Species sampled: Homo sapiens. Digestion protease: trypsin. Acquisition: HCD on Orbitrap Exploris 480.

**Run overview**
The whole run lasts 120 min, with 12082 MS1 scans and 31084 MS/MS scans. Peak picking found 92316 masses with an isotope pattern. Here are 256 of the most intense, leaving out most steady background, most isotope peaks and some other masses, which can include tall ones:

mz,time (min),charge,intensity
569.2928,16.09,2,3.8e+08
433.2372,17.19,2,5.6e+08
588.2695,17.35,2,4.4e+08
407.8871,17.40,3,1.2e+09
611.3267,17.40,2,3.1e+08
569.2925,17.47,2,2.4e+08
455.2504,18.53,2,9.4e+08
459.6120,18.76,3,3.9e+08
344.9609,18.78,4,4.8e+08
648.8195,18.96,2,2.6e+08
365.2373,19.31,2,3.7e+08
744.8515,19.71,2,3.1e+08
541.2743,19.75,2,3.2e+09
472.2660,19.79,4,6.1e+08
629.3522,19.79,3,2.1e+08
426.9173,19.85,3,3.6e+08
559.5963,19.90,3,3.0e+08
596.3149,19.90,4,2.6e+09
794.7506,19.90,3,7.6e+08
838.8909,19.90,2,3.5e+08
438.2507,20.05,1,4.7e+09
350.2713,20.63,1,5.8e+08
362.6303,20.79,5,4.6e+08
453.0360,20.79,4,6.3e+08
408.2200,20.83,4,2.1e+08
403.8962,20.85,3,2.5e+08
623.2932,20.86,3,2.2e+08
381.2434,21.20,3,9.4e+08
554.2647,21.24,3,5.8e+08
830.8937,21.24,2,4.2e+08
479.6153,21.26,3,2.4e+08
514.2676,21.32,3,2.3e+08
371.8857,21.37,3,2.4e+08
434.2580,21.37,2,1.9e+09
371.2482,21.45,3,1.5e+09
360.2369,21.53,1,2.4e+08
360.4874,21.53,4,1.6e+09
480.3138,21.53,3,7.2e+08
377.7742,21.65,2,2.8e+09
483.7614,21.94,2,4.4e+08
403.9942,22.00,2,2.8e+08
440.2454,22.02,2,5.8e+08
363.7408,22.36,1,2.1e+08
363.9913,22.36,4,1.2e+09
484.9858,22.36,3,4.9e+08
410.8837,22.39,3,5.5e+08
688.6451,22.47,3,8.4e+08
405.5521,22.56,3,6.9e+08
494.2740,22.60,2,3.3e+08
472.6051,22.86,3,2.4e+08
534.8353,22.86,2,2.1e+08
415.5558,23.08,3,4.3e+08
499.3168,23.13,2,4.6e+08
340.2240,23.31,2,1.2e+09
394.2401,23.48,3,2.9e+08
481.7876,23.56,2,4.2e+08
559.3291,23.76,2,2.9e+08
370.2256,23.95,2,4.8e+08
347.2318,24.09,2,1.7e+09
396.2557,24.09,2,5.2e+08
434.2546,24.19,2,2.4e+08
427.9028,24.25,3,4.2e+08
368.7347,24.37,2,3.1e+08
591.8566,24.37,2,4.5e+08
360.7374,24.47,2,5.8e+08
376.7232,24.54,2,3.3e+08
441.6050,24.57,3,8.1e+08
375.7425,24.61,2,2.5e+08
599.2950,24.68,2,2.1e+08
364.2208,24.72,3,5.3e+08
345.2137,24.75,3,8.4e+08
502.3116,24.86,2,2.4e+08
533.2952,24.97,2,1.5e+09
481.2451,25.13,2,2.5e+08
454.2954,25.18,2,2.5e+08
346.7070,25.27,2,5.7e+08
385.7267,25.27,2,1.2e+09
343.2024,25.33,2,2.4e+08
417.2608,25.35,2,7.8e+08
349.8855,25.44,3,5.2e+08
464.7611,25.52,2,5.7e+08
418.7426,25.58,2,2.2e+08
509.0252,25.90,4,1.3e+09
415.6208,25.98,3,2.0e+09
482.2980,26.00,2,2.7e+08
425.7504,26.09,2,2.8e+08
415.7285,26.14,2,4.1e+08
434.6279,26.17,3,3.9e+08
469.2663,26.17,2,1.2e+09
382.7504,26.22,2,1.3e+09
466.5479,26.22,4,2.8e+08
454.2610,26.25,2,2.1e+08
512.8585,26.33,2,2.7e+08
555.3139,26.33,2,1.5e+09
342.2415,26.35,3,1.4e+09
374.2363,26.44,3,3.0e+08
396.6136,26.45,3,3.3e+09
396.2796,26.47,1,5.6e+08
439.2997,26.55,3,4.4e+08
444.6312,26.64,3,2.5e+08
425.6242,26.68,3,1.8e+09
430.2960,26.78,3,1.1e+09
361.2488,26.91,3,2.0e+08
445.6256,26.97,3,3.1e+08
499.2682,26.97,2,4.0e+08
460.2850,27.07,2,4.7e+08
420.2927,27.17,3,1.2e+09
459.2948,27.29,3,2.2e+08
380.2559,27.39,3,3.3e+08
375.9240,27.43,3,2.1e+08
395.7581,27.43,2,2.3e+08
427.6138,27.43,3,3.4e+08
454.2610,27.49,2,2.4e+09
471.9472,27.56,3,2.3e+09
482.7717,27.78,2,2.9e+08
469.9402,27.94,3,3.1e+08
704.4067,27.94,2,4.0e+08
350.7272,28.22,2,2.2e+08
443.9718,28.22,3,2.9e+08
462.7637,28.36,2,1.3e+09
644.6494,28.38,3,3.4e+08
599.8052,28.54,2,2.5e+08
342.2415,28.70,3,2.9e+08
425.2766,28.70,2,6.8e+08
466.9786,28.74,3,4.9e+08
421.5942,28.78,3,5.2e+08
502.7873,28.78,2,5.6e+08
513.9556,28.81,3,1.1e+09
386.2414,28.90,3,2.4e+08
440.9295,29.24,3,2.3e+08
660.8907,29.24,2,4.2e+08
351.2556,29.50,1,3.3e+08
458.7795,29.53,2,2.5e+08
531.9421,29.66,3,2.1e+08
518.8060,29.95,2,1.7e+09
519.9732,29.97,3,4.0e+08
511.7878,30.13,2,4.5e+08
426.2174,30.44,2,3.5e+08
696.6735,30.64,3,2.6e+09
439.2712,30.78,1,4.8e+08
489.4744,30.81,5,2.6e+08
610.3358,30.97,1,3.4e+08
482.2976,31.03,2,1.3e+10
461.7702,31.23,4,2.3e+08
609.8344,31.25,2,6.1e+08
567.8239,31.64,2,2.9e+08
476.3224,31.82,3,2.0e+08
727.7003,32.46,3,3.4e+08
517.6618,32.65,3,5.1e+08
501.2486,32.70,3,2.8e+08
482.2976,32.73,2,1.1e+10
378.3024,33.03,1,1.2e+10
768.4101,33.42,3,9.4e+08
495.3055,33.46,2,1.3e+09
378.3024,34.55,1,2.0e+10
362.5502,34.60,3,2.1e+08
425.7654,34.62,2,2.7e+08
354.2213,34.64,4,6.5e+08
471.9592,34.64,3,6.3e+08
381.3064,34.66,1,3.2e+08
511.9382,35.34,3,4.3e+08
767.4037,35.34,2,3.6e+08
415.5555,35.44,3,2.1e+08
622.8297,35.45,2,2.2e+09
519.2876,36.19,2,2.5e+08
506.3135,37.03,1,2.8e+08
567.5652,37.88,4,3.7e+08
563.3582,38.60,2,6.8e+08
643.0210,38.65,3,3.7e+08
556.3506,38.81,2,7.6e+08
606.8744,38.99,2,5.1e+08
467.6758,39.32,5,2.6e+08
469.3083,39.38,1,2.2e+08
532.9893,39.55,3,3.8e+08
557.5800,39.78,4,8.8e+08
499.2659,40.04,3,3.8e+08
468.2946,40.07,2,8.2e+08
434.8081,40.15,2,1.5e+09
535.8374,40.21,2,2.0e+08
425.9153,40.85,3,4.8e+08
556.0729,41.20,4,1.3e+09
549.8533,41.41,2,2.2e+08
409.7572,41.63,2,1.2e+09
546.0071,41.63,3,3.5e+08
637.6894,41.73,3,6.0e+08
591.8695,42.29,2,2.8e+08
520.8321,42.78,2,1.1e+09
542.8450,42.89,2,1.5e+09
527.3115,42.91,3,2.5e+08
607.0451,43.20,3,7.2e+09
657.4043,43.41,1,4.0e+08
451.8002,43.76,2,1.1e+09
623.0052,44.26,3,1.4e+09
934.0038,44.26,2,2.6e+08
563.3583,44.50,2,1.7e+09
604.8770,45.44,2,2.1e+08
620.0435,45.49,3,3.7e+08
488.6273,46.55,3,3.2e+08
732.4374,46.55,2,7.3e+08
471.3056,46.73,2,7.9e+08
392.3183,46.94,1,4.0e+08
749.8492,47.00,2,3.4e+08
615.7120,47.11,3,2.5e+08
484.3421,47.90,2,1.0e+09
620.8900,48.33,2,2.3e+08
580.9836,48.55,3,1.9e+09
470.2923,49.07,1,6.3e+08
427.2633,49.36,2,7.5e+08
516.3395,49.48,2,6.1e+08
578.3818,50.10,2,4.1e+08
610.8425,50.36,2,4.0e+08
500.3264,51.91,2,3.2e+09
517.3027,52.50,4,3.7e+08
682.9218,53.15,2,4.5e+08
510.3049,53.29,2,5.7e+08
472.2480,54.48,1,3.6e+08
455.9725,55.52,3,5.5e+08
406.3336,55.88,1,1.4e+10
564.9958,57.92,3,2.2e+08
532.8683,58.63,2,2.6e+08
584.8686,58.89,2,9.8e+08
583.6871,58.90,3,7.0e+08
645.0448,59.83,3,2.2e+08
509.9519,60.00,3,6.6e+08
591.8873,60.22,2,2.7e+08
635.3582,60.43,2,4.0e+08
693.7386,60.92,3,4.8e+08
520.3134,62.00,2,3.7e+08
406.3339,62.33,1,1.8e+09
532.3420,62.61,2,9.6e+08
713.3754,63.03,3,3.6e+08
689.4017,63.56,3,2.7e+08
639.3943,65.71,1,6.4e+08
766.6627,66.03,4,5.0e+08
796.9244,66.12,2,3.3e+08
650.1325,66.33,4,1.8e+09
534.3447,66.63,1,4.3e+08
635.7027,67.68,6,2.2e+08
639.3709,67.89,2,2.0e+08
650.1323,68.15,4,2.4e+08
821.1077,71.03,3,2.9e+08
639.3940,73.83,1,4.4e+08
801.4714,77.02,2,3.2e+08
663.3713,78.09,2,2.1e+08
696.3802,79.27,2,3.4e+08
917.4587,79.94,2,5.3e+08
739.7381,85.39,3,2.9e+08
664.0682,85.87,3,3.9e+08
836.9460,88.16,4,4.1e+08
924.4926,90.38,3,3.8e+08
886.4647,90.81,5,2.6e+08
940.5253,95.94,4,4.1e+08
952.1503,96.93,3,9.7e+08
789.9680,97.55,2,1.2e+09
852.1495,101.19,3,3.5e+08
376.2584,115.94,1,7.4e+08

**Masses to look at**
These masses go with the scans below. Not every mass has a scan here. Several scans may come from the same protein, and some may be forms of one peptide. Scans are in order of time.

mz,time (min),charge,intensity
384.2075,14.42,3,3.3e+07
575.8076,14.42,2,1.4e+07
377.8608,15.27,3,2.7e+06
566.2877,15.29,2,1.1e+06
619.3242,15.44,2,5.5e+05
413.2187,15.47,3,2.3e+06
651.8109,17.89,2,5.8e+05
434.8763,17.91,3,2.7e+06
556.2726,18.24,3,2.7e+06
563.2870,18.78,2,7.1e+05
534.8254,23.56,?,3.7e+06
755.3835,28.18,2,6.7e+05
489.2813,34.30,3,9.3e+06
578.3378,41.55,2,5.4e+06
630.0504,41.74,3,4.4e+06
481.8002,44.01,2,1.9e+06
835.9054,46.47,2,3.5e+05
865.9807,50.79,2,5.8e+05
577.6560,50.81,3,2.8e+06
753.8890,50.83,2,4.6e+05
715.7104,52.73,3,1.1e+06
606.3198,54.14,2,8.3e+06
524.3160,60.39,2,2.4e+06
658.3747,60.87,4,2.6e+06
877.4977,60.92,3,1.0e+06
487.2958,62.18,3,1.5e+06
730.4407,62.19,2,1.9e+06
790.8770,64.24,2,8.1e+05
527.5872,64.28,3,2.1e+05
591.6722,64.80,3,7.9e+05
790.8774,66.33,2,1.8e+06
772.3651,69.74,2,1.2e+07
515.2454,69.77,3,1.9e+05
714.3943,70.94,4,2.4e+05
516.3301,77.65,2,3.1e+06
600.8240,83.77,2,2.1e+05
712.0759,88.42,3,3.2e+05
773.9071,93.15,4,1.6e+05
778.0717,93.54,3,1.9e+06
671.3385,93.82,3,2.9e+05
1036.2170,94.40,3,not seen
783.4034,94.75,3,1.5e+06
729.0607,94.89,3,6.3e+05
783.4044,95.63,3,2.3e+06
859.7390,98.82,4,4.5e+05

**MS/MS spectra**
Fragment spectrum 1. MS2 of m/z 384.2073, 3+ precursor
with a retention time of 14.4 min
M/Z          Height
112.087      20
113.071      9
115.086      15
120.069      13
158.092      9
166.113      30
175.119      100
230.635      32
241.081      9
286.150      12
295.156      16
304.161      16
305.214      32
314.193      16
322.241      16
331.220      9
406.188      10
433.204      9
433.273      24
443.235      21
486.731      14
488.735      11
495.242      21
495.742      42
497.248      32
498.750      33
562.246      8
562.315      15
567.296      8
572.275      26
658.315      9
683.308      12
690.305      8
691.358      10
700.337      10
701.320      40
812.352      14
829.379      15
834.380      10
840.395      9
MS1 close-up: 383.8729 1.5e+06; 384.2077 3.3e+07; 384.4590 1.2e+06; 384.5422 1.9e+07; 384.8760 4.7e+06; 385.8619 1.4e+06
Assignments:
mz,ion
112.087,imm R-NH3
158.092,y1-NH3
166.113,y2++
175.119,y1
230.635,y3++
286.150,y4-H2O++
295.156,y4++
305.214,whole tag
314.193,y2-NH3
331.220,y2
433.273,b2
443.235,y3-NH3
562.315,b3
572.275,y4-NH3
691.358,b4
700.337,y5-H2O
701.320,y5-NH3
Peptide: (tmtpro)-AGEEERR [0.95]

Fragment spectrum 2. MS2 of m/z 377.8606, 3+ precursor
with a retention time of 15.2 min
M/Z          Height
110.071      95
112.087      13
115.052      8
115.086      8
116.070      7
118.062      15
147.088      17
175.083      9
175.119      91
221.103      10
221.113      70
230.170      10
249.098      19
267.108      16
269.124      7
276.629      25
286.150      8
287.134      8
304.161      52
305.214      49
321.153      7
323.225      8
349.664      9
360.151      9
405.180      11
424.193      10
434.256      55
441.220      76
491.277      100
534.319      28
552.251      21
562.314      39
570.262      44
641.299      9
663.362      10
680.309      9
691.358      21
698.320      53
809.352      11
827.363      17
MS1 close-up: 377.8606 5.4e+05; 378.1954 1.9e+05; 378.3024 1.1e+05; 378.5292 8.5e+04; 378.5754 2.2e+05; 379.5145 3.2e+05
Assignments:
mz,ion
110.071,imm H
112.087,imm R-NH3
175.119,y1
221.113,y3++
249.098,int EH-H2O
267.108,int EH
276.629,y4-H2O++
286.150,y2-H2O
287.134,y2-NH3
304.161,y2
305.214,whole tag
321.153,y5++
349.664,y6++
424.193,y3-NH3
434.256,b1
441.220,y3
491.277,b2
534.319,a3
552.251,y4-H2O
562.314,b3
570.262,y4
641.299,y5
663.362,a4
680.309,y6-H2O
691.358,b4
698.320,y6
Peptide: (tmtpro)-EGAEHER [0.99]

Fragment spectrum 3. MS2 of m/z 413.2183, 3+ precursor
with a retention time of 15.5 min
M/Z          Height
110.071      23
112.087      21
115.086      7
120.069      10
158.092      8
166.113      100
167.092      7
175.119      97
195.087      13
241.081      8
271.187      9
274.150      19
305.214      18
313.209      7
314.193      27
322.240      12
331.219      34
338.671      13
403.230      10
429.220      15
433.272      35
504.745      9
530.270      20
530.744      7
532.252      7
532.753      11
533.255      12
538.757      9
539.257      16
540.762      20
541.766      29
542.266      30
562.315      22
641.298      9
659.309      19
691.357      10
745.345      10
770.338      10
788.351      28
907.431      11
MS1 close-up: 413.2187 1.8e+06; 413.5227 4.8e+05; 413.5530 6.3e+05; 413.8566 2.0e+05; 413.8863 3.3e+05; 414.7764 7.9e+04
Assignments:
mz,ion
112.087,imm R-NH3
158.092,y1-NH3
166.113,y2++
175.119,y1
274.150,y4++
305.214,whole tag
313.209,y2-H2O
314.193,y2-NH3
331.219,y2
338.671,y5++
429.220,y3-NH3
433.272,b1
530.270,y4-NH3
562.315,b2
659.309,y5-NH3
691.357,b3
788.351,y6-NH3
907.431,b5
Peptide: (tmtpro)-QEETDRR [0.99]

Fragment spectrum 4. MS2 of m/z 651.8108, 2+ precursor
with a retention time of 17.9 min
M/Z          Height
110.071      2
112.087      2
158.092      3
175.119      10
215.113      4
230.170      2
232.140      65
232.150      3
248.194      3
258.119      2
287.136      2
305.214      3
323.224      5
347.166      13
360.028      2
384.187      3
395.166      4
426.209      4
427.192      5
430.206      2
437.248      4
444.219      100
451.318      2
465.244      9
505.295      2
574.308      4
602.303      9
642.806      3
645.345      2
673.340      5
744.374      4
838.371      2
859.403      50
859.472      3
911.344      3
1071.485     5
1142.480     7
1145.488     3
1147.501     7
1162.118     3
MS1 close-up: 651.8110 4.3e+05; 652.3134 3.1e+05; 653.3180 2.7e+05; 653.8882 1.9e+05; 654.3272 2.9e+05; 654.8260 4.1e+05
Assignments:
mz,ion
110.071,imm H
112.087,imm R-NH3
158.092,y1-NH3
175.119,y1
215.113,y2-NH3
232.140,y2
305.214,whole tag
347.166,y3
395.166,int HAAN(deam)
426.209,y4-H2O
427.192,y4-NH3
430.206,b5++
437.248,a1
444.219,y4
465.244,b1
574.308,a2
602.303,b2
642.806,precursor-H2O++
645.345,a3
673.340,b3
744.374,b4
838.371,y8
859.403,b5
1071.485,b7
Peptide: (tmtpro)-C(cam)HAAN(deam)PN(deam)GR [0.99]

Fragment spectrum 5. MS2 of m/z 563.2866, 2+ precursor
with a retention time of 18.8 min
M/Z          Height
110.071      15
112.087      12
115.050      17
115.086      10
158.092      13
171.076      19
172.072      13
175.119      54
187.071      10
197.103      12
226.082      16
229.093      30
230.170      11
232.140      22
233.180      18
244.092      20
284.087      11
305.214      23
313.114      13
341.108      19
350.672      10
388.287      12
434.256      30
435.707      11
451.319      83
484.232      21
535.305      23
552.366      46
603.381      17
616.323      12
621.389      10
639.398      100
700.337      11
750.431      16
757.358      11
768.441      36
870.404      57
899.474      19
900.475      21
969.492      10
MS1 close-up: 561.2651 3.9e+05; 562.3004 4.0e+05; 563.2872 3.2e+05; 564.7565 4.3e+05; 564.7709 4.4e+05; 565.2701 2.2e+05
Assignments:
mz,ion
115.050,b2
229.093,b3
305.214,whole tag
341.108,b4-NH3
451.319,y1
552.366,y2
621.389,y3-H2O
639.398,y3
750.431,y4-H2O
768.441,y4
Peptide: GGNEESTK(tmtpro) [0.99]

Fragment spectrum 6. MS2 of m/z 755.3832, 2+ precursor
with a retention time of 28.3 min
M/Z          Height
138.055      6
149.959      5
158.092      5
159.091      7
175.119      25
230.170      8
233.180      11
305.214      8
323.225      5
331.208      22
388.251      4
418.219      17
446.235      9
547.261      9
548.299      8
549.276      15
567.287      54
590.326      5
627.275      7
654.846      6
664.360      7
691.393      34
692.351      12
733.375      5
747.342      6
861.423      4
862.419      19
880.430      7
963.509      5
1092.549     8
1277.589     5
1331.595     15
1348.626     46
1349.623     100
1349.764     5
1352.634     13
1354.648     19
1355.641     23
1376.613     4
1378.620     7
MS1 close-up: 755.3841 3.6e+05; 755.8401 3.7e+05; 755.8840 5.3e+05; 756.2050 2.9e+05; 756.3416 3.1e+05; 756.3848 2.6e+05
Assignments:
mz,ion
158.092,y1-NH3
159.091,imm W
175.119,y1
305.214,whole tag
418.219,y3
547.261,y4
590.326,y7++
654.846,y8++
747.342,y6
963.509,b6
1092.549,b7
Peptide: SNEK(tmtpro)AEEWGR [0.99]

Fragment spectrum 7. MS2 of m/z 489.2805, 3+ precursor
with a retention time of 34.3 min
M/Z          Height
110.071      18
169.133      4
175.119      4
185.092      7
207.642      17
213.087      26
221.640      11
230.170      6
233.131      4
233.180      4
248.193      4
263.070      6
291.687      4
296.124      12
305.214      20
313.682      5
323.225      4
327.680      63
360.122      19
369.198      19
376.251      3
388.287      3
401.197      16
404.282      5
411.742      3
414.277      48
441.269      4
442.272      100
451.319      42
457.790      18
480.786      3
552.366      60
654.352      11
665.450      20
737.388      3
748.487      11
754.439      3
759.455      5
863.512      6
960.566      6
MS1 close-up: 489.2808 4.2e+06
Assignments:
mz,ion
110.071,imm H
185.092,int PD-CO
213.087,int PD
221.640,b1++
263.070,int DM(ox)
305.214,whole tag
327.680,b3++
360.122,int PDM(ox)
401.197,b4++
414.277,a1
442.272,b1
451.319,y1
552.366,y2
654.352,b3
665.450,y3
737.388,b4-CH4SO
748.487,y4-CH4SO
863.512,y5-CH4SO
960.566,y6-CH4SO
Peptide: (tmtpro)-HPDM(ox)LTK(tmtpro) [0.98]

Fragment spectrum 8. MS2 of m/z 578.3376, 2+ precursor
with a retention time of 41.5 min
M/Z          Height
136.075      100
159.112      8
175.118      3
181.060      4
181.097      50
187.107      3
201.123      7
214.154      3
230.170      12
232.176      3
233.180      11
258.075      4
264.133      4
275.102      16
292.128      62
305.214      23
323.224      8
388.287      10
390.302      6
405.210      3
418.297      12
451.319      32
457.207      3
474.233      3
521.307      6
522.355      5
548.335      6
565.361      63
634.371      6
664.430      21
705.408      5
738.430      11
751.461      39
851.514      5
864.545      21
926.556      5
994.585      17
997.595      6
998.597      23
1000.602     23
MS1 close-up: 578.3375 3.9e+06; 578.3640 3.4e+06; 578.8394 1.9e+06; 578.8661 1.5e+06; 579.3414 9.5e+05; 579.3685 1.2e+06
Assignments:
mz,ion
136.075,imm Y
159.112,int SV-CO
187.107,int SV
201.123,int IS
264.133,a2
275.102,b2-NH3
292.128,b2
305.214,whole tag
405.210,b3
451.319,y1
474.233,b4-H2O
548.335,y2-NH3
565.361,y2
664.430,y3
751.461,y4
864.545,y5
Peptide: YQISVNK(tmtpro) [0.99]

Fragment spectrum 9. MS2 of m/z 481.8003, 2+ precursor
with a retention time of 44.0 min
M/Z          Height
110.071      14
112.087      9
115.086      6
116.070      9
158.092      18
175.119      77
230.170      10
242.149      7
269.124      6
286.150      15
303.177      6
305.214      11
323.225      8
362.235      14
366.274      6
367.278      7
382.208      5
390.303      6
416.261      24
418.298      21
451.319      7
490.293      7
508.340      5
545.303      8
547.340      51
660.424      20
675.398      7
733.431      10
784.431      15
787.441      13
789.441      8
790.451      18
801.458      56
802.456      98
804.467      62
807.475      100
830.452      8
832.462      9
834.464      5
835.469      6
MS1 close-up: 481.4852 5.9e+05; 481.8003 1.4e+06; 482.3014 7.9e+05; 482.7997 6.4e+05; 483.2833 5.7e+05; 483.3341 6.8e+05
Assignments: nothing assigned
Peptide: no reliable match

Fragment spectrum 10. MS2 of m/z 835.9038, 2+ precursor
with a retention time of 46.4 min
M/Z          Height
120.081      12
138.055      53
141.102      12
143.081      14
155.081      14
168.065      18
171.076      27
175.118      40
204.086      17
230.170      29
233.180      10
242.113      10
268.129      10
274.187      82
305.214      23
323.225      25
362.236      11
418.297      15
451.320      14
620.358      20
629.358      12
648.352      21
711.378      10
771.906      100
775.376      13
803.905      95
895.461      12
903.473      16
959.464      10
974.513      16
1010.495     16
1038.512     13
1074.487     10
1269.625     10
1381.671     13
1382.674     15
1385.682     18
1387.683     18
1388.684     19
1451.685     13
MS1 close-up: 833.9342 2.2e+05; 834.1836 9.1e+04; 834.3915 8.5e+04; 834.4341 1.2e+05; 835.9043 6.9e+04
Assignments:
mz,ion
175.118,y1
274.187,y2
305.214,whole tag
418.297,b1
620.358,a3
648.352,b3
711.378,y7-CH4SO
775.376,y7
803.905,precursor-CH4SO++
903.473,b6-CH4SO
959.464,y9-CH4SO
974.513,b7-CH4SO
1038.512,b7
1074.487,y10-CH4SO
Peptide: (tmtpro)-IDDM(ox)TAAPM(ox)DVR [0.99]

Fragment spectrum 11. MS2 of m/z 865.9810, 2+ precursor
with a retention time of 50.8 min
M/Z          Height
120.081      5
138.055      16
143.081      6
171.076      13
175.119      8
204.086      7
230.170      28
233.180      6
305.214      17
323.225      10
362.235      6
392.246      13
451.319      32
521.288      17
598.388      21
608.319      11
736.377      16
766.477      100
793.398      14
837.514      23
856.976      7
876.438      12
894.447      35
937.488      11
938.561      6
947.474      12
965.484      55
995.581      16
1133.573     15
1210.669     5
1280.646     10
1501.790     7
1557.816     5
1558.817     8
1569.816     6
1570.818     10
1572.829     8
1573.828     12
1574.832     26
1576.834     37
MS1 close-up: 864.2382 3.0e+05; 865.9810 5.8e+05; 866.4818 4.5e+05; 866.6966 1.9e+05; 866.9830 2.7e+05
Assignments:
mz,ion
120.081,imm F
305.214,whole tag
392.246,b1
451.319,y1
521.288,b2
598.388,y2
608.319,b3
736.377,b4
766.477,y4
793.398,b5
837.514,y5
856.976,precursor-H2O++
876.438,b6-H2O
894.447,b6
937.488,a7
938.561,y6
947.474,b7-H2O
965.484,b7
995.581,y7
1133.573,b9
1210.669,y9
1280.646,b10
Peptide: (tmtpro)-SESQGTAPAFK(tmtpro) [0.99]

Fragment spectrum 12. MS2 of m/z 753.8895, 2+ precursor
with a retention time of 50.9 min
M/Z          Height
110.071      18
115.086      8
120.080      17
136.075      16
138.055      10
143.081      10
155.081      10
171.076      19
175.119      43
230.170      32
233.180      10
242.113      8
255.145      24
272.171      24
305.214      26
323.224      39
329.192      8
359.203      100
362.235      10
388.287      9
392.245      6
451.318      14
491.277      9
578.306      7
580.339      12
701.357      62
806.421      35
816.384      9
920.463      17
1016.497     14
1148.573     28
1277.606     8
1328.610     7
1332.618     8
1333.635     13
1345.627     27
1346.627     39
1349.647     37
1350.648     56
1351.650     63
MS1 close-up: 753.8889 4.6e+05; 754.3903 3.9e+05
Assignments:
mz,ion
175.119,y1
255.145,y2-NH3
272.171,y2
305.214,whole tag
359.203,y3
362.235,b1
491.277,b2
578.306,b3
701.357,y6
806.421,b5
816.384,y7
920.463,b6
1016.497,y9
1148.573,b8
Peptide: (tmtpro)-GESLDNLDSPR [0.99]

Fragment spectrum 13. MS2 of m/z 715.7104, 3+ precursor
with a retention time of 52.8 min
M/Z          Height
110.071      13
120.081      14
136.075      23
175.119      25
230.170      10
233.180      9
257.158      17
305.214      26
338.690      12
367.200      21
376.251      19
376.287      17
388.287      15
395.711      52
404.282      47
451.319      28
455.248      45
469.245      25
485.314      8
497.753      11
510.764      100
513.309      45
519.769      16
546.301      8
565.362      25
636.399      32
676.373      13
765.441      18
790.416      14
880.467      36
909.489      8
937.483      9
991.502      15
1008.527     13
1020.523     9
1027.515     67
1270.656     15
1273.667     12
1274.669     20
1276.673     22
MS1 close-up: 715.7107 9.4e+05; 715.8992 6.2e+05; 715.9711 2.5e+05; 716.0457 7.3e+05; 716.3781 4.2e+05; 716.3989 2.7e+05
Assignments:
mz,ion
110.071,imm H
120.081,imm F
136.075,imm Y
257.158,b2++
305.214,whole tag
338.690,b3++
367.200,b4++
376.251,b1
395.711,b5++
451.319,y1
469.245,b6++
485.314,a2
510.764,b7-H2O++
513.309,b2
519.769,b7++
565.362,y2
636.399,y3
676.373,b3
765.441,y4
790.416,b5
880.467,y5
909.489,a6
937.483,b6
991.502,y6-NH3
1008.527,y6
1020.523,b7-H2O
Peptide: (tmtpro)-AHYGGFTVQN(deam)EANK(tmtpro) [0.99]

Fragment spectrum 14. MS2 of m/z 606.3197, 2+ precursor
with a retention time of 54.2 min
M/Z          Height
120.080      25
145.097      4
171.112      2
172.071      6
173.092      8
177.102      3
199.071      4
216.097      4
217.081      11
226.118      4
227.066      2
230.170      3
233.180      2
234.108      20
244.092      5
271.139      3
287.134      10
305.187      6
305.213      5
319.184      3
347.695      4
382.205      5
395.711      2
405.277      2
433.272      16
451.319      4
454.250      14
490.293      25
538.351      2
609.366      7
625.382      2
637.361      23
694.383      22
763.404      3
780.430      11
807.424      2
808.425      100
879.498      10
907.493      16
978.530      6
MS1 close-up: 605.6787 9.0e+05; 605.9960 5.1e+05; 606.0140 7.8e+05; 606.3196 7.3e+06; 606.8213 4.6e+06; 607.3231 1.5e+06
Assignments:
mz,ion
120.080,imm F
145.097,int AT-CO
171.112,int VA
172.071,int GN
173.092,int AT
216.097,y2-H2O
217.081,y2-NH3
234.108,y2
271.139,int GNV
287.134,y3-H2O
305.213,whole tag
405.277,a1
433.272,b1
490.293,b2
609.366,a3
637.361,b3
694.383,b4
780.430,a5
808.425,b5
879.498,a6
907.493,b6
978.530,b7
Peptide: (tmtpro)-QGFGNVATN [0.99]

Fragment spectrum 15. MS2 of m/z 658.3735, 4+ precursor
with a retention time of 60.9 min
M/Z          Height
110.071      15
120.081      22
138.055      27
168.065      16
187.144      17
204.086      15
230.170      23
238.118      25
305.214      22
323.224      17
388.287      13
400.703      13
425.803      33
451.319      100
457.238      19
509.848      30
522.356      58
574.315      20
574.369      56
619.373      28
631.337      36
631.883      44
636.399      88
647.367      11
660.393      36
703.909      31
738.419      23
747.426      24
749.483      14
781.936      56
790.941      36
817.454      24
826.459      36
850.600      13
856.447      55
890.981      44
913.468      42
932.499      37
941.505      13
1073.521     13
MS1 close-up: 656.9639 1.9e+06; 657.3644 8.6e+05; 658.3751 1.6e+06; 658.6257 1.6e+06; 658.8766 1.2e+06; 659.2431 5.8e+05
Assignments:
mz,ion
305.214,whole tag
425.803,b2++
451.319,y1
509.848,b4++
522.356,y2
574.369,b5++
619.373,y3-NH3
631.883,b6++
636.399,y3
660.393,b7++
703.909,b8++
738.419,b9-H2O++
747.426,b9++
749.483,y4
781.936,b10-H2O++
790.941,b10++
817.454,b11-H2O++
826.459,b11++
850.600,b2
890.981,b12++
932.499,b13-H2O++
941.505,b13++
Peptide: (tmtpro)-K(tmtpro)LPAEN(deam)GSSSAETLNAK(tmtpro) [0.99]

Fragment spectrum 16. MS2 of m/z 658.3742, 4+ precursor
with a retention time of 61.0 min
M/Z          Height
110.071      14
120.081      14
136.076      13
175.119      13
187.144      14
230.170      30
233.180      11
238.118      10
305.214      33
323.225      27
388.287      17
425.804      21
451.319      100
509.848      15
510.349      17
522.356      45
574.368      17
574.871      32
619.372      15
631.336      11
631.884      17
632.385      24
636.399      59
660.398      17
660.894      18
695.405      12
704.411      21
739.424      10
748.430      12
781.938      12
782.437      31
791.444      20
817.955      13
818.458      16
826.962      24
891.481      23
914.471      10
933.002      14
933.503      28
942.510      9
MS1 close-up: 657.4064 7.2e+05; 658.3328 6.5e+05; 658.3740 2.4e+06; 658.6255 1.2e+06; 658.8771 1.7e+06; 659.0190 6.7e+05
The same precursor as scan 15 and at about the same time. The peaks in common include that scan's b2++, b4++, b5++, b6++, b7++, y1, y2 and y3.
Assignments:
mz,ion
305.214,whole tag
425.804,b2++
451.319,y1
509.848,b4++
510.349,b4++ iso1
522.356,y2
574.368,b5++
619.372,y3-NH3
631.884,b6++
632.385,b6++ iso1
636.399,y3
660.398,b7++
660.894,b7++ iso1
781.938,b10-H2O++
Peptide: (tmtpro)-K(tmtpro)LPAEN(deam)GSSSAETLNAK(tmtpro) [0.98]

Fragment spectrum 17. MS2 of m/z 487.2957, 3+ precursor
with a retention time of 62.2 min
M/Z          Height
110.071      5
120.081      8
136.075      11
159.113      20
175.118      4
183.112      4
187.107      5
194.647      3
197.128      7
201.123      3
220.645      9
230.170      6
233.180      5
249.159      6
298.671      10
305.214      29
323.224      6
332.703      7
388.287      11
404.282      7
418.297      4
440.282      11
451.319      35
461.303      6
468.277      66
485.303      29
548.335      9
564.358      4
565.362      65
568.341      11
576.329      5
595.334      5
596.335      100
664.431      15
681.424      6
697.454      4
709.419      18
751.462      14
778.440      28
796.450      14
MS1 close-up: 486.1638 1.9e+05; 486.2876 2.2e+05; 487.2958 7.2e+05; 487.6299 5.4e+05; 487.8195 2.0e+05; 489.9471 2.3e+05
Compared with scan 8, this peptide measures about 304.20 Da heavier. The peaks in common include that scan's y1, y2, y3 and y4. Shifted by that mass: scan 8's b2 to 596.335, b3 to 709.419.
Assignments:
mz,ion
136.075,imm Y
159.113,int SV-CO
183.112,int IS-H2O
187.107,int SV
201.123,int IS
305.214,whole tag
440.282,a1
451.319,y1
468.277,b1
548.335,y2-NH3
565.362,y2
568.341,a2
596.335,b2
664.431,y3
681.424,a3
709.419,b3
751.462,y4
778.440,b4-H2O
796.450,b4
Peptide: (tmtpro)-YQISVNK(tmtpro) [0.99]

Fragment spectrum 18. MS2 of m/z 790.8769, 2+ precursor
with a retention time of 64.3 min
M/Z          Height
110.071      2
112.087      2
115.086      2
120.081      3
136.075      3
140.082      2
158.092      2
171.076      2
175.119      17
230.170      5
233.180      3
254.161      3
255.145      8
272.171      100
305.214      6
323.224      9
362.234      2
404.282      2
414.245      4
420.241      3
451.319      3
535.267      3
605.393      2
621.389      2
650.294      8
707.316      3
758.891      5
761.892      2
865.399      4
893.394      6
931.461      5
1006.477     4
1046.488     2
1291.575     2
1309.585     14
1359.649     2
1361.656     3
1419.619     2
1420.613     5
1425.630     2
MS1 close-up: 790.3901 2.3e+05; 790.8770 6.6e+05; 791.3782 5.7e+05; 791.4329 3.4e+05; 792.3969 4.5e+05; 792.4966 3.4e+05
Assignments:
mz,ion
112.087,imm R-NH3
158.092,y1-NH3
175.119,y1
254.161,y2-H2O
255.145,y2-NH3
272.171,y2
305.214,whole tag
420.241,b1
535.267,b2
650.294,b3
707.316,b4
865.399,a5
893.394,b5
931.461,y8
1006.477,b6
1046.488,y9
1291.575,b9-H2O
1309.585,b9
Peptide: (tmtpro)-DN(deam)DGWLTSDPR [0.99]

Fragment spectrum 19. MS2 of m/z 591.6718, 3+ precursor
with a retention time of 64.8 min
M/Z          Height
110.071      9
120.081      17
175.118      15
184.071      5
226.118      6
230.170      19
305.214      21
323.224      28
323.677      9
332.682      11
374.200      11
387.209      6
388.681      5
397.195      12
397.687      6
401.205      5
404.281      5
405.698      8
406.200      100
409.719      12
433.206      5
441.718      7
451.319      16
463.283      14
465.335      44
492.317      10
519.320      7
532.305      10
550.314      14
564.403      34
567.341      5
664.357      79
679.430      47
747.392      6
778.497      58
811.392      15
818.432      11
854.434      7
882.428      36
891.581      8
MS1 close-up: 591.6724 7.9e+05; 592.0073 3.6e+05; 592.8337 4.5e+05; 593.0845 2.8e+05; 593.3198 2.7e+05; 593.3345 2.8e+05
Assignments:
mz,ion
305.214,whole tag
451.319,y1
679.430,y3
778.497,y4
811.392,b5
854.434,a6
882.428,b6
891.581,y5
Peptide: (tmtpro)-SSSNMAIVEVK(tmtpro) [0.99]

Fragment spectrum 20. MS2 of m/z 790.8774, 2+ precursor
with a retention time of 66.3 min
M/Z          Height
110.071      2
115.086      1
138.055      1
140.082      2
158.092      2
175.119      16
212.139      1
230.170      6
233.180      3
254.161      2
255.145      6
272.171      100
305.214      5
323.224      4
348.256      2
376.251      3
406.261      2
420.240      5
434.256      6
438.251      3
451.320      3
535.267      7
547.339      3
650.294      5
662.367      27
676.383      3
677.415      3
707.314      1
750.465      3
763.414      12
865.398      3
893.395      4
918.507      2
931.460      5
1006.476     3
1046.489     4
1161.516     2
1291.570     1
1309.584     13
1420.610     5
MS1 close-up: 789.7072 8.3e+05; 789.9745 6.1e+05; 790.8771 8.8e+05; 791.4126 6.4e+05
The same precursor as scan 18, but 2 min later. The peaks in common include scan 18's b4, b5, b6, b9, y1, y2, y8 and y9.
Assignments:
mz,ion
158.092,y1-NH3
175.119,y1
254.161,y2-H2O
255.145,y2-NH3
272.171,y2
305.214,whole tag
420.240,b1
535.267,b2
650.294,b3
707.314,b4
865.398,a5
893.395,b5
931.460,y8
1006.476,b6
1046.489,y9
1161.516,y10
1291.570,b9-H2O
1309.584,b9
Peptide: (tmtpro)-DN(deam)DGWLTSDPR [0.99]

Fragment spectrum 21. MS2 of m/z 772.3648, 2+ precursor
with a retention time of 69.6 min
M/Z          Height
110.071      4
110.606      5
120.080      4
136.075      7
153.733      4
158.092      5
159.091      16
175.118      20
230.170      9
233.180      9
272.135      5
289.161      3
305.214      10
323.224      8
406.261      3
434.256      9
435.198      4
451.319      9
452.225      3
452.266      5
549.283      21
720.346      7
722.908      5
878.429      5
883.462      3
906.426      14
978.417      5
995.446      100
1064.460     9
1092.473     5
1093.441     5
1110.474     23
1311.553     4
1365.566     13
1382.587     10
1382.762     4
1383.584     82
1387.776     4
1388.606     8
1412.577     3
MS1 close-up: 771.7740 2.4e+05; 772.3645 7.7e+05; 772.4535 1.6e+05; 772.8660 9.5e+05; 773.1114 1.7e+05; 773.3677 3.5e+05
Assignments:
mz,ion
136.075,imm Y
158.092,y1-NH3
159.091,imm W
175.118,y1
272.135,y2-NH3
289.161,y2
305.214,whole tag
406.261,a1
434.256,b1
435.198,y3-NH3
452.225,y3
549.283,b2
720.346,b5
878.429,a6
906.426,b6
978.417,y8-NH3
995.446,y8
1093.441,y9-NH3
1110.474,y9
Peptide: (tmtpro)-EDGGGWWYNR [0.99]

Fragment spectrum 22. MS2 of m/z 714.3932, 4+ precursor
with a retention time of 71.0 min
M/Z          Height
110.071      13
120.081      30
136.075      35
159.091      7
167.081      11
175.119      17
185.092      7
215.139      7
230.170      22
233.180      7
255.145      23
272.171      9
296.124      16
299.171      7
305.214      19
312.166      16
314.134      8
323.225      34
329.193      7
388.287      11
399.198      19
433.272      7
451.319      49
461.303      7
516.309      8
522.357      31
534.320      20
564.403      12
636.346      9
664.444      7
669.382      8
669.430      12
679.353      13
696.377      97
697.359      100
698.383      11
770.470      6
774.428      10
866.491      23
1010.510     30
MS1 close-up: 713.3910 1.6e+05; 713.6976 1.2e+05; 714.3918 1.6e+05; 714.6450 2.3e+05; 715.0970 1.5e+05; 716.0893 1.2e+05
Assignments:
mz,ion
120.081,imm F
136.075,imm Y
296.124,int PSE-H2O
305.214,whole tag
314.134,int PSE
433.272,b2
451.319,y1
516.309,b3-H2O
522.357,y2
534.320,b3
669.430,y3
770.470,y4
774.428,y15+++
866.491,y10++
1010.510,b7
Peptide: (tmtpro)-GATYPSEIPK(tmtpro)EDSTTFAK(tmtpro) [0.90]

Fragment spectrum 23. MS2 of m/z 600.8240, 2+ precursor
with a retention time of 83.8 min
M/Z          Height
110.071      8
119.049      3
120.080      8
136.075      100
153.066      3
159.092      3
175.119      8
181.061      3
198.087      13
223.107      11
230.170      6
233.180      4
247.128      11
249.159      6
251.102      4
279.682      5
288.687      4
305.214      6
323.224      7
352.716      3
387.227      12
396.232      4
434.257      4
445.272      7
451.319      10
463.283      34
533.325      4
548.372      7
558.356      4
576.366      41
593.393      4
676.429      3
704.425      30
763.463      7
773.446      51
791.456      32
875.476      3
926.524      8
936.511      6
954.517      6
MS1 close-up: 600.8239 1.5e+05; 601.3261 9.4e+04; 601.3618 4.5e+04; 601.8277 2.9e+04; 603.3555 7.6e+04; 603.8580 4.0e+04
Assignments:
mz,ion
136.075,imm Y
223.107,int SY-CO
247.128,y2
251.102,int SY
305.214,whole tag
445.272,b2-H2O
463.283,b2
548.372,a3
558.356,b3-H2O
576.366,b3
676.429,a4
704.425,b4
763.463,a5
773.446,b5-H2O
791.456,b5
926.524,a6
936.511,b6-H2O
954.517,b6
Peptide: (tmtpro)-GTLQSYLD [0.95]

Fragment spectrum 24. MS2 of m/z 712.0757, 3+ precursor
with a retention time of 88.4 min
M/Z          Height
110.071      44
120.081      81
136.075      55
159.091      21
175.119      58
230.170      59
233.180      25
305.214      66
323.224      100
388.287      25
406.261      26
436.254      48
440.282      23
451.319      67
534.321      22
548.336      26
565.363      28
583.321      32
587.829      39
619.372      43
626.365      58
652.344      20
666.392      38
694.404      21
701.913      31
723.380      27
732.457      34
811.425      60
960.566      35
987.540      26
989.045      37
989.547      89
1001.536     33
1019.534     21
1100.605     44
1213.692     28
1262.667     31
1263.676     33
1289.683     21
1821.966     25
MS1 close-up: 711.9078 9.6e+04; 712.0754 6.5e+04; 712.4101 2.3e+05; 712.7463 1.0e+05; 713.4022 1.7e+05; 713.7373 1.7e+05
Assignments:
mz,ion
120.081,imm F
136.075,imm Y
175.119,y1
305.214,whole tag
406.261,b1
548.336,b3
587.829,y6++
619.372,b4
732.457,b5
960.566,b7
1289.683,y7
Peptide: (tmtpro)-TAAALLDQFYEK(tmtpro)R [0.99]

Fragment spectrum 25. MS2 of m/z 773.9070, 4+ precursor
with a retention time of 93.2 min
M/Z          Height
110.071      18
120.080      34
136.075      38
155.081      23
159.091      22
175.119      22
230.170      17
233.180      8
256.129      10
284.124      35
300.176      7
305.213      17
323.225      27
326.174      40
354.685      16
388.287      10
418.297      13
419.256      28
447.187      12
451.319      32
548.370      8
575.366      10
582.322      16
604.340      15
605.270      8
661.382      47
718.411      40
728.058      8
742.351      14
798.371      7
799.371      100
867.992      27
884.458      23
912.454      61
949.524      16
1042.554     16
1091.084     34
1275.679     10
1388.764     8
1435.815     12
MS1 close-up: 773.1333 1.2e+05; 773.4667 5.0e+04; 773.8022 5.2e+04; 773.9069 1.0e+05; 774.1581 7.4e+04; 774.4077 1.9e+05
Assignments:
mz,ion
136.075,imm Y
155.081,int PG
159.091,imm W
175.119,y1
284.124,int PGE
305.213,whole tag
419.256,b1
447.187,int PGEY
575.366,y7++
582.322,b2
604.340,y5
718.411,y10++
742.351,b3
799.371,b4
867.992,y12++
884.458,a5
912.454,b5
949.524,y13++
1042.554,y15++
1091.084,y16++
1435.815,y10
Peptide: (tmtpro)-NYC(cam)GLPGEYWLGNDK(tmtpro)ISQLTR [0.99]

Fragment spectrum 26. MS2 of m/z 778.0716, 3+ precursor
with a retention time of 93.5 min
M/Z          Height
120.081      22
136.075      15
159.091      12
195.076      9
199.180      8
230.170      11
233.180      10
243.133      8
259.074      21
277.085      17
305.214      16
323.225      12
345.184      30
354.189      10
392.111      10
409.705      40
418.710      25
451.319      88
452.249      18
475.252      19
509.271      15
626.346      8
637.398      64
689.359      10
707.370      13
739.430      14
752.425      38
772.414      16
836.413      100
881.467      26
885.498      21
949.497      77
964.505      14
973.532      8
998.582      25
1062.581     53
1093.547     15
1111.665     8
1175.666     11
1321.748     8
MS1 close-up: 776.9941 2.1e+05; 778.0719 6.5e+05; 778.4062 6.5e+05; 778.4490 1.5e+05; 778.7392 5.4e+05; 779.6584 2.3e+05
Assignments:
mz,ion
159.091,imm W
243.133,int EL
259.074,int EM(ox)-H2O
277.085,int EM(ox)
305.214,whole tag
392.111,int M(ox)ED
451.319,y1
452.249,b1
509.271,b2
637.398,y2
689.359,b4-H2O
707.370,b4
752.425,y3
772.414,b5-CH4SO
836.413,b5
881.467,y4
885.498,b6-CH4SO
949.497,b6
964.505,y5-CH4SO
998.582,b7-CH4SO
1062.581,b7
1093.547,y6-CH4SO
1111.665,b8-CH4SO
1175.666,b8
Peptide: (tmtpro)-M(ox)GPTELLIEM(ox)EDWK(tmtpro) [0.99]

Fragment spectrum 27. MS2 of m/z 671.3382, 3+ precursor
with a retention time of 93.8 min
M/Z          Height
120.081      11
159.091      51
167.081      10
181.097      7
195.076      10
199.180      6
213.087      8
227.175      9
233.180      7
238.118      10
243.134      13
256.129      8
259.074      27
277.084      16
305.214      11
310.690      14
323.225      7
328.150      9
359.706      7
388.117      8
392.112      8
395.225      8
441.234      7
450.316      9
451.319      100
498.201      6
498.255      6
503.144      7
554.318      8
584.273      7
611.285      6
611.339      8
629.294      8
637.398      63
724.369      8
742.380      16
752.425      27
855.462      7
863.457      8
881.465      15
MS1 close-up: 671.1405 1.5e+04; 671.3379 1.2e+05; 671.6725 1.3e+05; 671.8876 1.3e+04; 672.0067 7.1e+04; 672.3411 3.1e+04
Relative to scan 26, this peptide measures about 320.20 Da lighter. The peaks in common include that scan's y1, y2, y3 and y4. Moved by the same mass: scan 26's b6 to 629.294, b7 to 742.380, b8 to 855.462.
Assignments:
mz,ion
159.091,imm W
199.180,int LL-CO
227.175,int LL
238.118,int GPT-H2O
243.134,int EL
256.129,int GPT
259.074,int EM(ox)-H2O
277.084,int EM(ox)
305.214,whole tag
310.690,y2-NH3++
328.150,int PTE
392.112,int M(ox)ED
441.234,y4++
451.319,y1
498.201,b5-H2O
554.318,int PTELL
611.285,b6-H2O
629.294,b6
637.398,y2
724.369,b7-H2O
742.380,b7
752.425,y3
855.462,b8
863.457,y4-H2O
881.465,y4
Peptide: MGPTELLIEM(ox)EDWK(tmtpro) [0.99]

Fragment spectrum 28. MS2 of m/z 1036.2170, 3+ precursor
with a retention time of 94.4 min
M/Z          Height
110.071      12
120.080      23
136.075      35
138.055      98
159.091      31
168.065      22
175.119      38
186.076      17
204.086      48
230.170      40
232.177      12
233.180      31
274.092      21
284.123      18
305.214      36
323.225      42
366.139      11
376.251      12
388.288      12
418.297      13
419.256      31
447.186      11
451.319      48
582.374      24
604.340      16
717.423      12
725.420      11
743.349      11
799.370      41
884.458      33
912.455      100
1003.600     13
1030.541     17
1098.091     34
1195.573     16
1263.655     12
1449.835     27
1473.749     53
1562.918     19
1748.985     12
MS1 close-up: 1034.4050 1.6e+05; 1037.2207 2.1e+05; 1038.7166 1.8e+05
Assignments: nothing assigned
Peptide: unidentified

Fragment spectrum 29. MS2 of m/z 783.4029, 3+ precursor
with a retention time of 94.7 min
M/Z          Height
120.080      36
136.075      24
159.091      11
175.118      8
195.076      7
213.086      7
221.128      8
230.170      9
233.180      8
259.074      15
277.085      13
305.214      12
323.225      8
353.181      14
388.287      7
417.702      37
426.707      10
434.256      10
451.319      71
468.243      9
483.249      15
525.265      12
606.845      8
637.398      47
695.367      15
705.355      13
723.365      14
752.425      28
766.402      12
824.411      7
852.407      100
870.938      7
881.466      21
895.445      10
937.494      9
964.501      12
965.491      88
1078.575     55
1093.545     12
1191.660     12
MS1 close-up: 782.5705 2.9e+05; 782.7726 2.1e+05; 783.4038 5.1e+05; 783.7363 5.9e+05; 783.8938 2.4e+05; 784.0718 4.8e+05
Relative to scan 26, this peptide measures about 15.99 Da heavier. Recurring here: scan 26's y1, y2, y3 and y4. Shifted by that mass: scan 26's b1 to 468.243, b2 to 525.265, b4 to 723.365, b5 to 852.407, b6 to 965.491.
Assignments:
mz,ion
159.091,imm W
259.074,int EM(ox)-H2O
277.085,int EM(ox)
305.214,whole tag
451.319,y1
468.243,b1
525.265,b2
637.398,y2
695.367,a4
705.355,b4-H2O
723.365,b4
752.425,y3
824.411,a5
852.407,b5
881.466,y4
937.494,a6
964.501,y5-CH4SO
965.491,b6
1078.575,b7
1093.545,y6-CH4SO
1191.660,b8
Peptide: (tmtpro)-M(diox)GPTELLIEM(ox)EDWK(tmtpro) [0.90]

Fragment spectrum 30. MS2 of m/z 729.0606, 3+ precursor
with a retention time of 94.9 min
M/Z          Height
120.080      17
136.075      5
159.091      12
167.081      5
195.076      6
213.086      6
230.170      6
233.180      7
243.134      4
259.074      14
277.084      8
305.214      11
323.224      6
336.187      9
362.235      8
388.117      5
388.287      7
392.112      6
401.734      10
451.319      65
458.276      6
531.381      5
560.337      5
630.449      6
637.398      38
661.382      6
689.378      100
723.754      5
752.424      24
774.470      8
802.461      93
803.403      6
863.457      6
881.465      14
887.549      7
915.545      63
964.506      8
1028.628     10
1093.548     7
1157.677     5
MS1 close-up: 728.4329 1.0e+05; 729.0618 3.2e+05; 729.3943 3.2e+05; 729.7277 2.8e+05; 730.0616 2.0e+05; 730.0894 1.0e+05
Against scan 26, the neutral mass is about 147.03 Da lighter. The peaks in common include scan 26's y1, y2, y3 and y4. Shifted by that mass: that scan's b2 to 362.235 (b1 here), b4 to 560.337 (b3 here), b5 to 689.378 (b4 here), b6 to 802.461 (b5 here), b7 to 915.545 (b6 here).
Assignments:
mz,ion
159.091,imm W
243.134,int EL
259.074,int EM(ox)-H2O
277.084,int EM(ox)
305.214,whole tag
362.235,b1
392.112,int M(ox)ED
451.319,y1
560.337,b3
637.398,y2
661.382,a4
689.378,b4
752.424,y3
774.470,a5
802.461,b5
863.457,y4-H2O
881.465,y4
887.549,a6
915.545,b6
964.506,y5-CH4SO
1028.628,b7
1093.548,y6-CH4SO
1157.677,b8
Peptide: (tmtpro)-GPTELLIEM(ox)EDWK(tmtpro) [0.99]

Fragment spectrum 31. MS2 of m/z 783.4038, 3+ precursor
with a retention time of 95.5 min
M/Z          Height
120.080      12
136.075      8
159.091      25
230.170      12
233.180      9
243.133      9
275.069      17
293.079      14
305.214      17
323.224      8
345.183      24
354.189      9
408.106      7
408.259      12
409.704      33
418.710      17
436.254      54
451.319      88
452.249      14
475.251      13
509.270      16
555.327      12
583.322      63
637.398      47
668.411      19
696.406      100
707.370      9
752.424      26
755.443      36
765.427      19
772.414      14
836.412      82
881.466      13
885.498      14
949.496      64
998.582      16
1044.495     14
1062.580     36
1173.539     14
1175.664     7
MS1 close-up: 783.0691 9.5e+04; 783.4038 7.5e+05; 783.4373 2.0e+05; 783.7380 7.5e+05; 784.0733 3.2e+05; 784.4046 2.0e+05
Same precursor as scan 29. A modification may sit on another residue here, which would move the fragments between the two sites. Recurring here: that scan's y1, y2, y3 and y4.
Assignments:
mz,ion
159.091,imm W
243.133,int EL
275.069,int EM(diox)-H2O
293.079,int EM(diox)
305.214,whole tag
408.106,int M(diox)ED
451.319,y1
452.249,b1
509.270,b2
637.398,y2
707.370,b4
752.424,y3
772.414,b5-CH4SO
836.412,b5
881.466,y4
885.498,b6-CH4SO
949.496,b6
998.582,b7-CH4SO
1044.495,y5
1062.580,b7
1173.539,y6
1175.664,b8
Peptide: (tmtpro)-M(ox)GPTELLIEM(diox)EDWK(tmtpro) [0.90]

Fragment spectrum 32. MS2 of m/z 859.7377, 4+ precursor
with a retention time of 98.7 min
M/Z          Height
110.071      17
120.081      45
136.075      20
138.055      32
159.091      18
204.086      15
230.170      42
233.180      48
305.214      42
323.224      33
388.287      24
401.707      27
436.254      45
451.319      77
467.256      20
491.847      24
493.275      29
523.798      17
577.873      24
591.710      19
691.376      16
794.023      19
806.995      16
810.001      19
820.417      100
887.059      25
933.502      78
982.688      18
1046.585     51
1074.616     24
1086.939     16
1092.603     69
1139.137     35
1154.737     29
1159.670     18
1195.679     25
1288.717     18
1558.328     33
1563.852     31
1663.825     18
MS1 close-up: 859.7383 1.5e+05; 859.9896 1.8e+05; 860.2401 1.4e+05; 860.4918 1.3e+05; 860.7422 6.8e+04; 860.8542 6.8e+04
Assignments:
mz,ion
159.091,imm W
305.214,whole tag
436.254,b1
451.319,y1
491.847,y3++
493.275,b2
577.873,y5++
591.710,y7+++
691.376,b4
794.023,y6++
820.417,b5
887.059,y7++
933.502,b6
982.688,y3
1046.585,b7
1074.616,y10++
1139.137,y11++
1154.737,y5
1159.670,b8
1195.679,y12++
1288.717,b9
1663.825,b12
Peptide: (tmtpro)-MGPTELLIEMEDWK(tmtpro)GDK(tmtpro)VK(tmtpro) [0.99]

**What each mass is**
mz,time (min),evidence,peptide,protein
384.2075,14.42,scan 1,(tmtpro)-AGEEERR,LMO7
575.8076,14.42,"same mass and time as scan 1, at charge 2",(tmtpro)-AGEEERR,LMO7
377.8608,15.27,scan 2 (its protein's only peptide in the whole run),(tmtpro)-EGAEHER,PAM (rests on one peptide)
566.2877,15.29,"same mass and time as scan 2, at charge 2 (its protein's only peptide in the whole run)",(tmtpro)-EGAEHER,PAM (rests on one peptide)
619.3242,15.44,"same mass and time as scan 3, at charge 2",(tmtpro)-QEETDRR,LMO7
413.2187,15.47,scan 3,(tmtpro)-QEETDRR,LMO7
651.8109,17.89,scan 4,(tmtpro)-C(cam)HAAN(deam)PN(deam)GR,FGB
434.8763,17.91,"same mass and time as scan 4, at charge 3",(tmtpro)-C(cam)HAAN(deam)PN(deam)GR,FGB
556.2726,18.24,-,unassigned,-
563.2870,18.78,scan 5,GGNEESTK(tmtpro),SOD1
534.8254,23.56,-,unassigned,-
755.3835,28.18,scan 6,SNEK(tmtpro)AEEWGR,SAA4
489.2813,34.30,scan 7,(tmtpro)-HPDM(ox)LTK(tmtpro),CPB2
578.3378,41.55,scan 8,YQISVNK(tmtpro),FGB
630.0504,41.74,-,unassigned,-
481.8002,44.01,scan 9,unassigned,-
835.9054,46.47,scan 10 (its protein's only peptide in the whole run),(tmtpro)-IDDM(ox)TAAPM(ox)DVR,RPA2 (rests on one peptide)
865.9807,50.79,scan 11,(tmtpro)-SESQGTAPAFK(tmtpro),MYLK
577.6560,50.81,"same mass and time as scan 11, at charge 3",(tmtpro)-SESQGTAPAFK(tmtpro),MYLK
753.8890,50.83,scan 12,(tmtpro)-GESLDNLDSPR,LMO7
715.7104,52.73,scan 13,(tmtpro)-AHYGGFTVQN(deam)EANK(tmtpro),FGB
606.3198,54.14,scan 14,(tmtpro)-QGFGNVATN,FGB
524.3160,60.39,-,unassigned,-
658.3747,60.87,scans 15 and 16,(tmtpro)-K(tmtpro)LPAEN(deam)GSSSAETLNAK(tmtpro),MYLK
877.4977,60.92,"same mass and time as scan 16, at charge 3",(tmtpro)-K(tmtpro)LPAEN(deam)GSSSAETLNAK(tmtpro),MYLK
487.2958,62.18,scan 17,(tmtpro)-YQISVNK(tmtpro),FGB
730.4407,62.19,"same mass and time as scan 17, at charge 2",(tmtpro)-YQISVNK(tmtpro),FGB
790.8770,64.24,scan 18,(tmtpro)-DN(deam)DGWLTSDPR,FGB
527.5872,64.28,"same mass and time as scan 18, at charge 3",(tmtpro)-DN(deam)DGWLTSDPR,FGB
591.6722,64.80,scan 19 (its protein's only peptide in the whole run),(tmtpro)-SSSNMAIVEVK(tmtpro),A2ML1 (rests on one peptide)
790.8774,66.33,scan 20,(tmtpro)-DN(deam)DGWLTSDPR,FGB
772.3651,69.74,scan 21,(tmtpro)-EDGGGWWYNR,FGB
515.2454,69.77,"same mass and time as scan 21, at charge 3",(tmtpro)-EDGGGWWYNR,FGB
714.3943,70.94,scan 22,(tmtpro)-GATYPSEIPK(tmtpro)EDSTTFAK(tmtpro),LMO7
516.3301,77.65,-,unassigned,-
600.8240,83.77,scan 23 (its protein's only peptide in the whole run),(tmtpro)-GTLQSYLD,GATM (rests on one peptide)
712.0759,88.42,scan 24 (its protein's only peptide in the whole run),(tmtpro)-TAAALLDQFYEK(tmtpro)R,SRPX (rests on one peptide)
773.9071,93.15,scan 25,(tmtpro)-NYC(cam)GLPGEYWLGNDK(tmtpro)ISQLTR,FGB
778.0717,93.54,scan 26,(tmtpro)-M(ox)GPTELLIEM(ox)EDWK(tmtpro),FGB
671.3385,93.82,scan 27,MGPTELLIEM(ox)EDWK(tmtpro),FGB
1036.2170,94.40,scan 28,unassigned,-
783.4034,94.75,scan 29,(tmtpro)-M(diox)GPTELLIEM(ox)EDWK(tmtpro),FGB
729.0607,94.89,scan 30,(tmtpro)-GPTELLIEM(ox)EDWK(tmtpro),FGB
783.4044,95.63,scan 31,(tmtpro)-M(ox)GPTELLIEM(diox)EDWK(tmtpro),FGB
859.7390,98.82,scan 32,(tmtpro)-MGPTELLIEMEDWK(tmtpro)GDK(tmtpro)VK(tmtpro),FGB

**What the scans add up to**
- Scans 1, 3, 12 and 22: 4 peptides of LIM domain only protein 7 (LMO7, Q8WWI1). These scans cover residues 159-165, 835-852, 1317-1323 and 1508-1518 of its 1683 residues.
- Scans 4, 8, 13, 14, 17, 18, 20, 21, 25, 26, 27, 29, 30, 31 and 32: 10 peptides of Fibrinogen beta chain (FGB, P02675). These scans cover residues 301-309, 314-374, 411-421 and 427-445 of its 491 residues.
- Scans 11, 15 and 16: 2 peptides of Myosin light chain kinase, smooth muscle (MYLK, Q15746). These scans cover residues 990-1006 and 1091-1101 of its 1914 residues.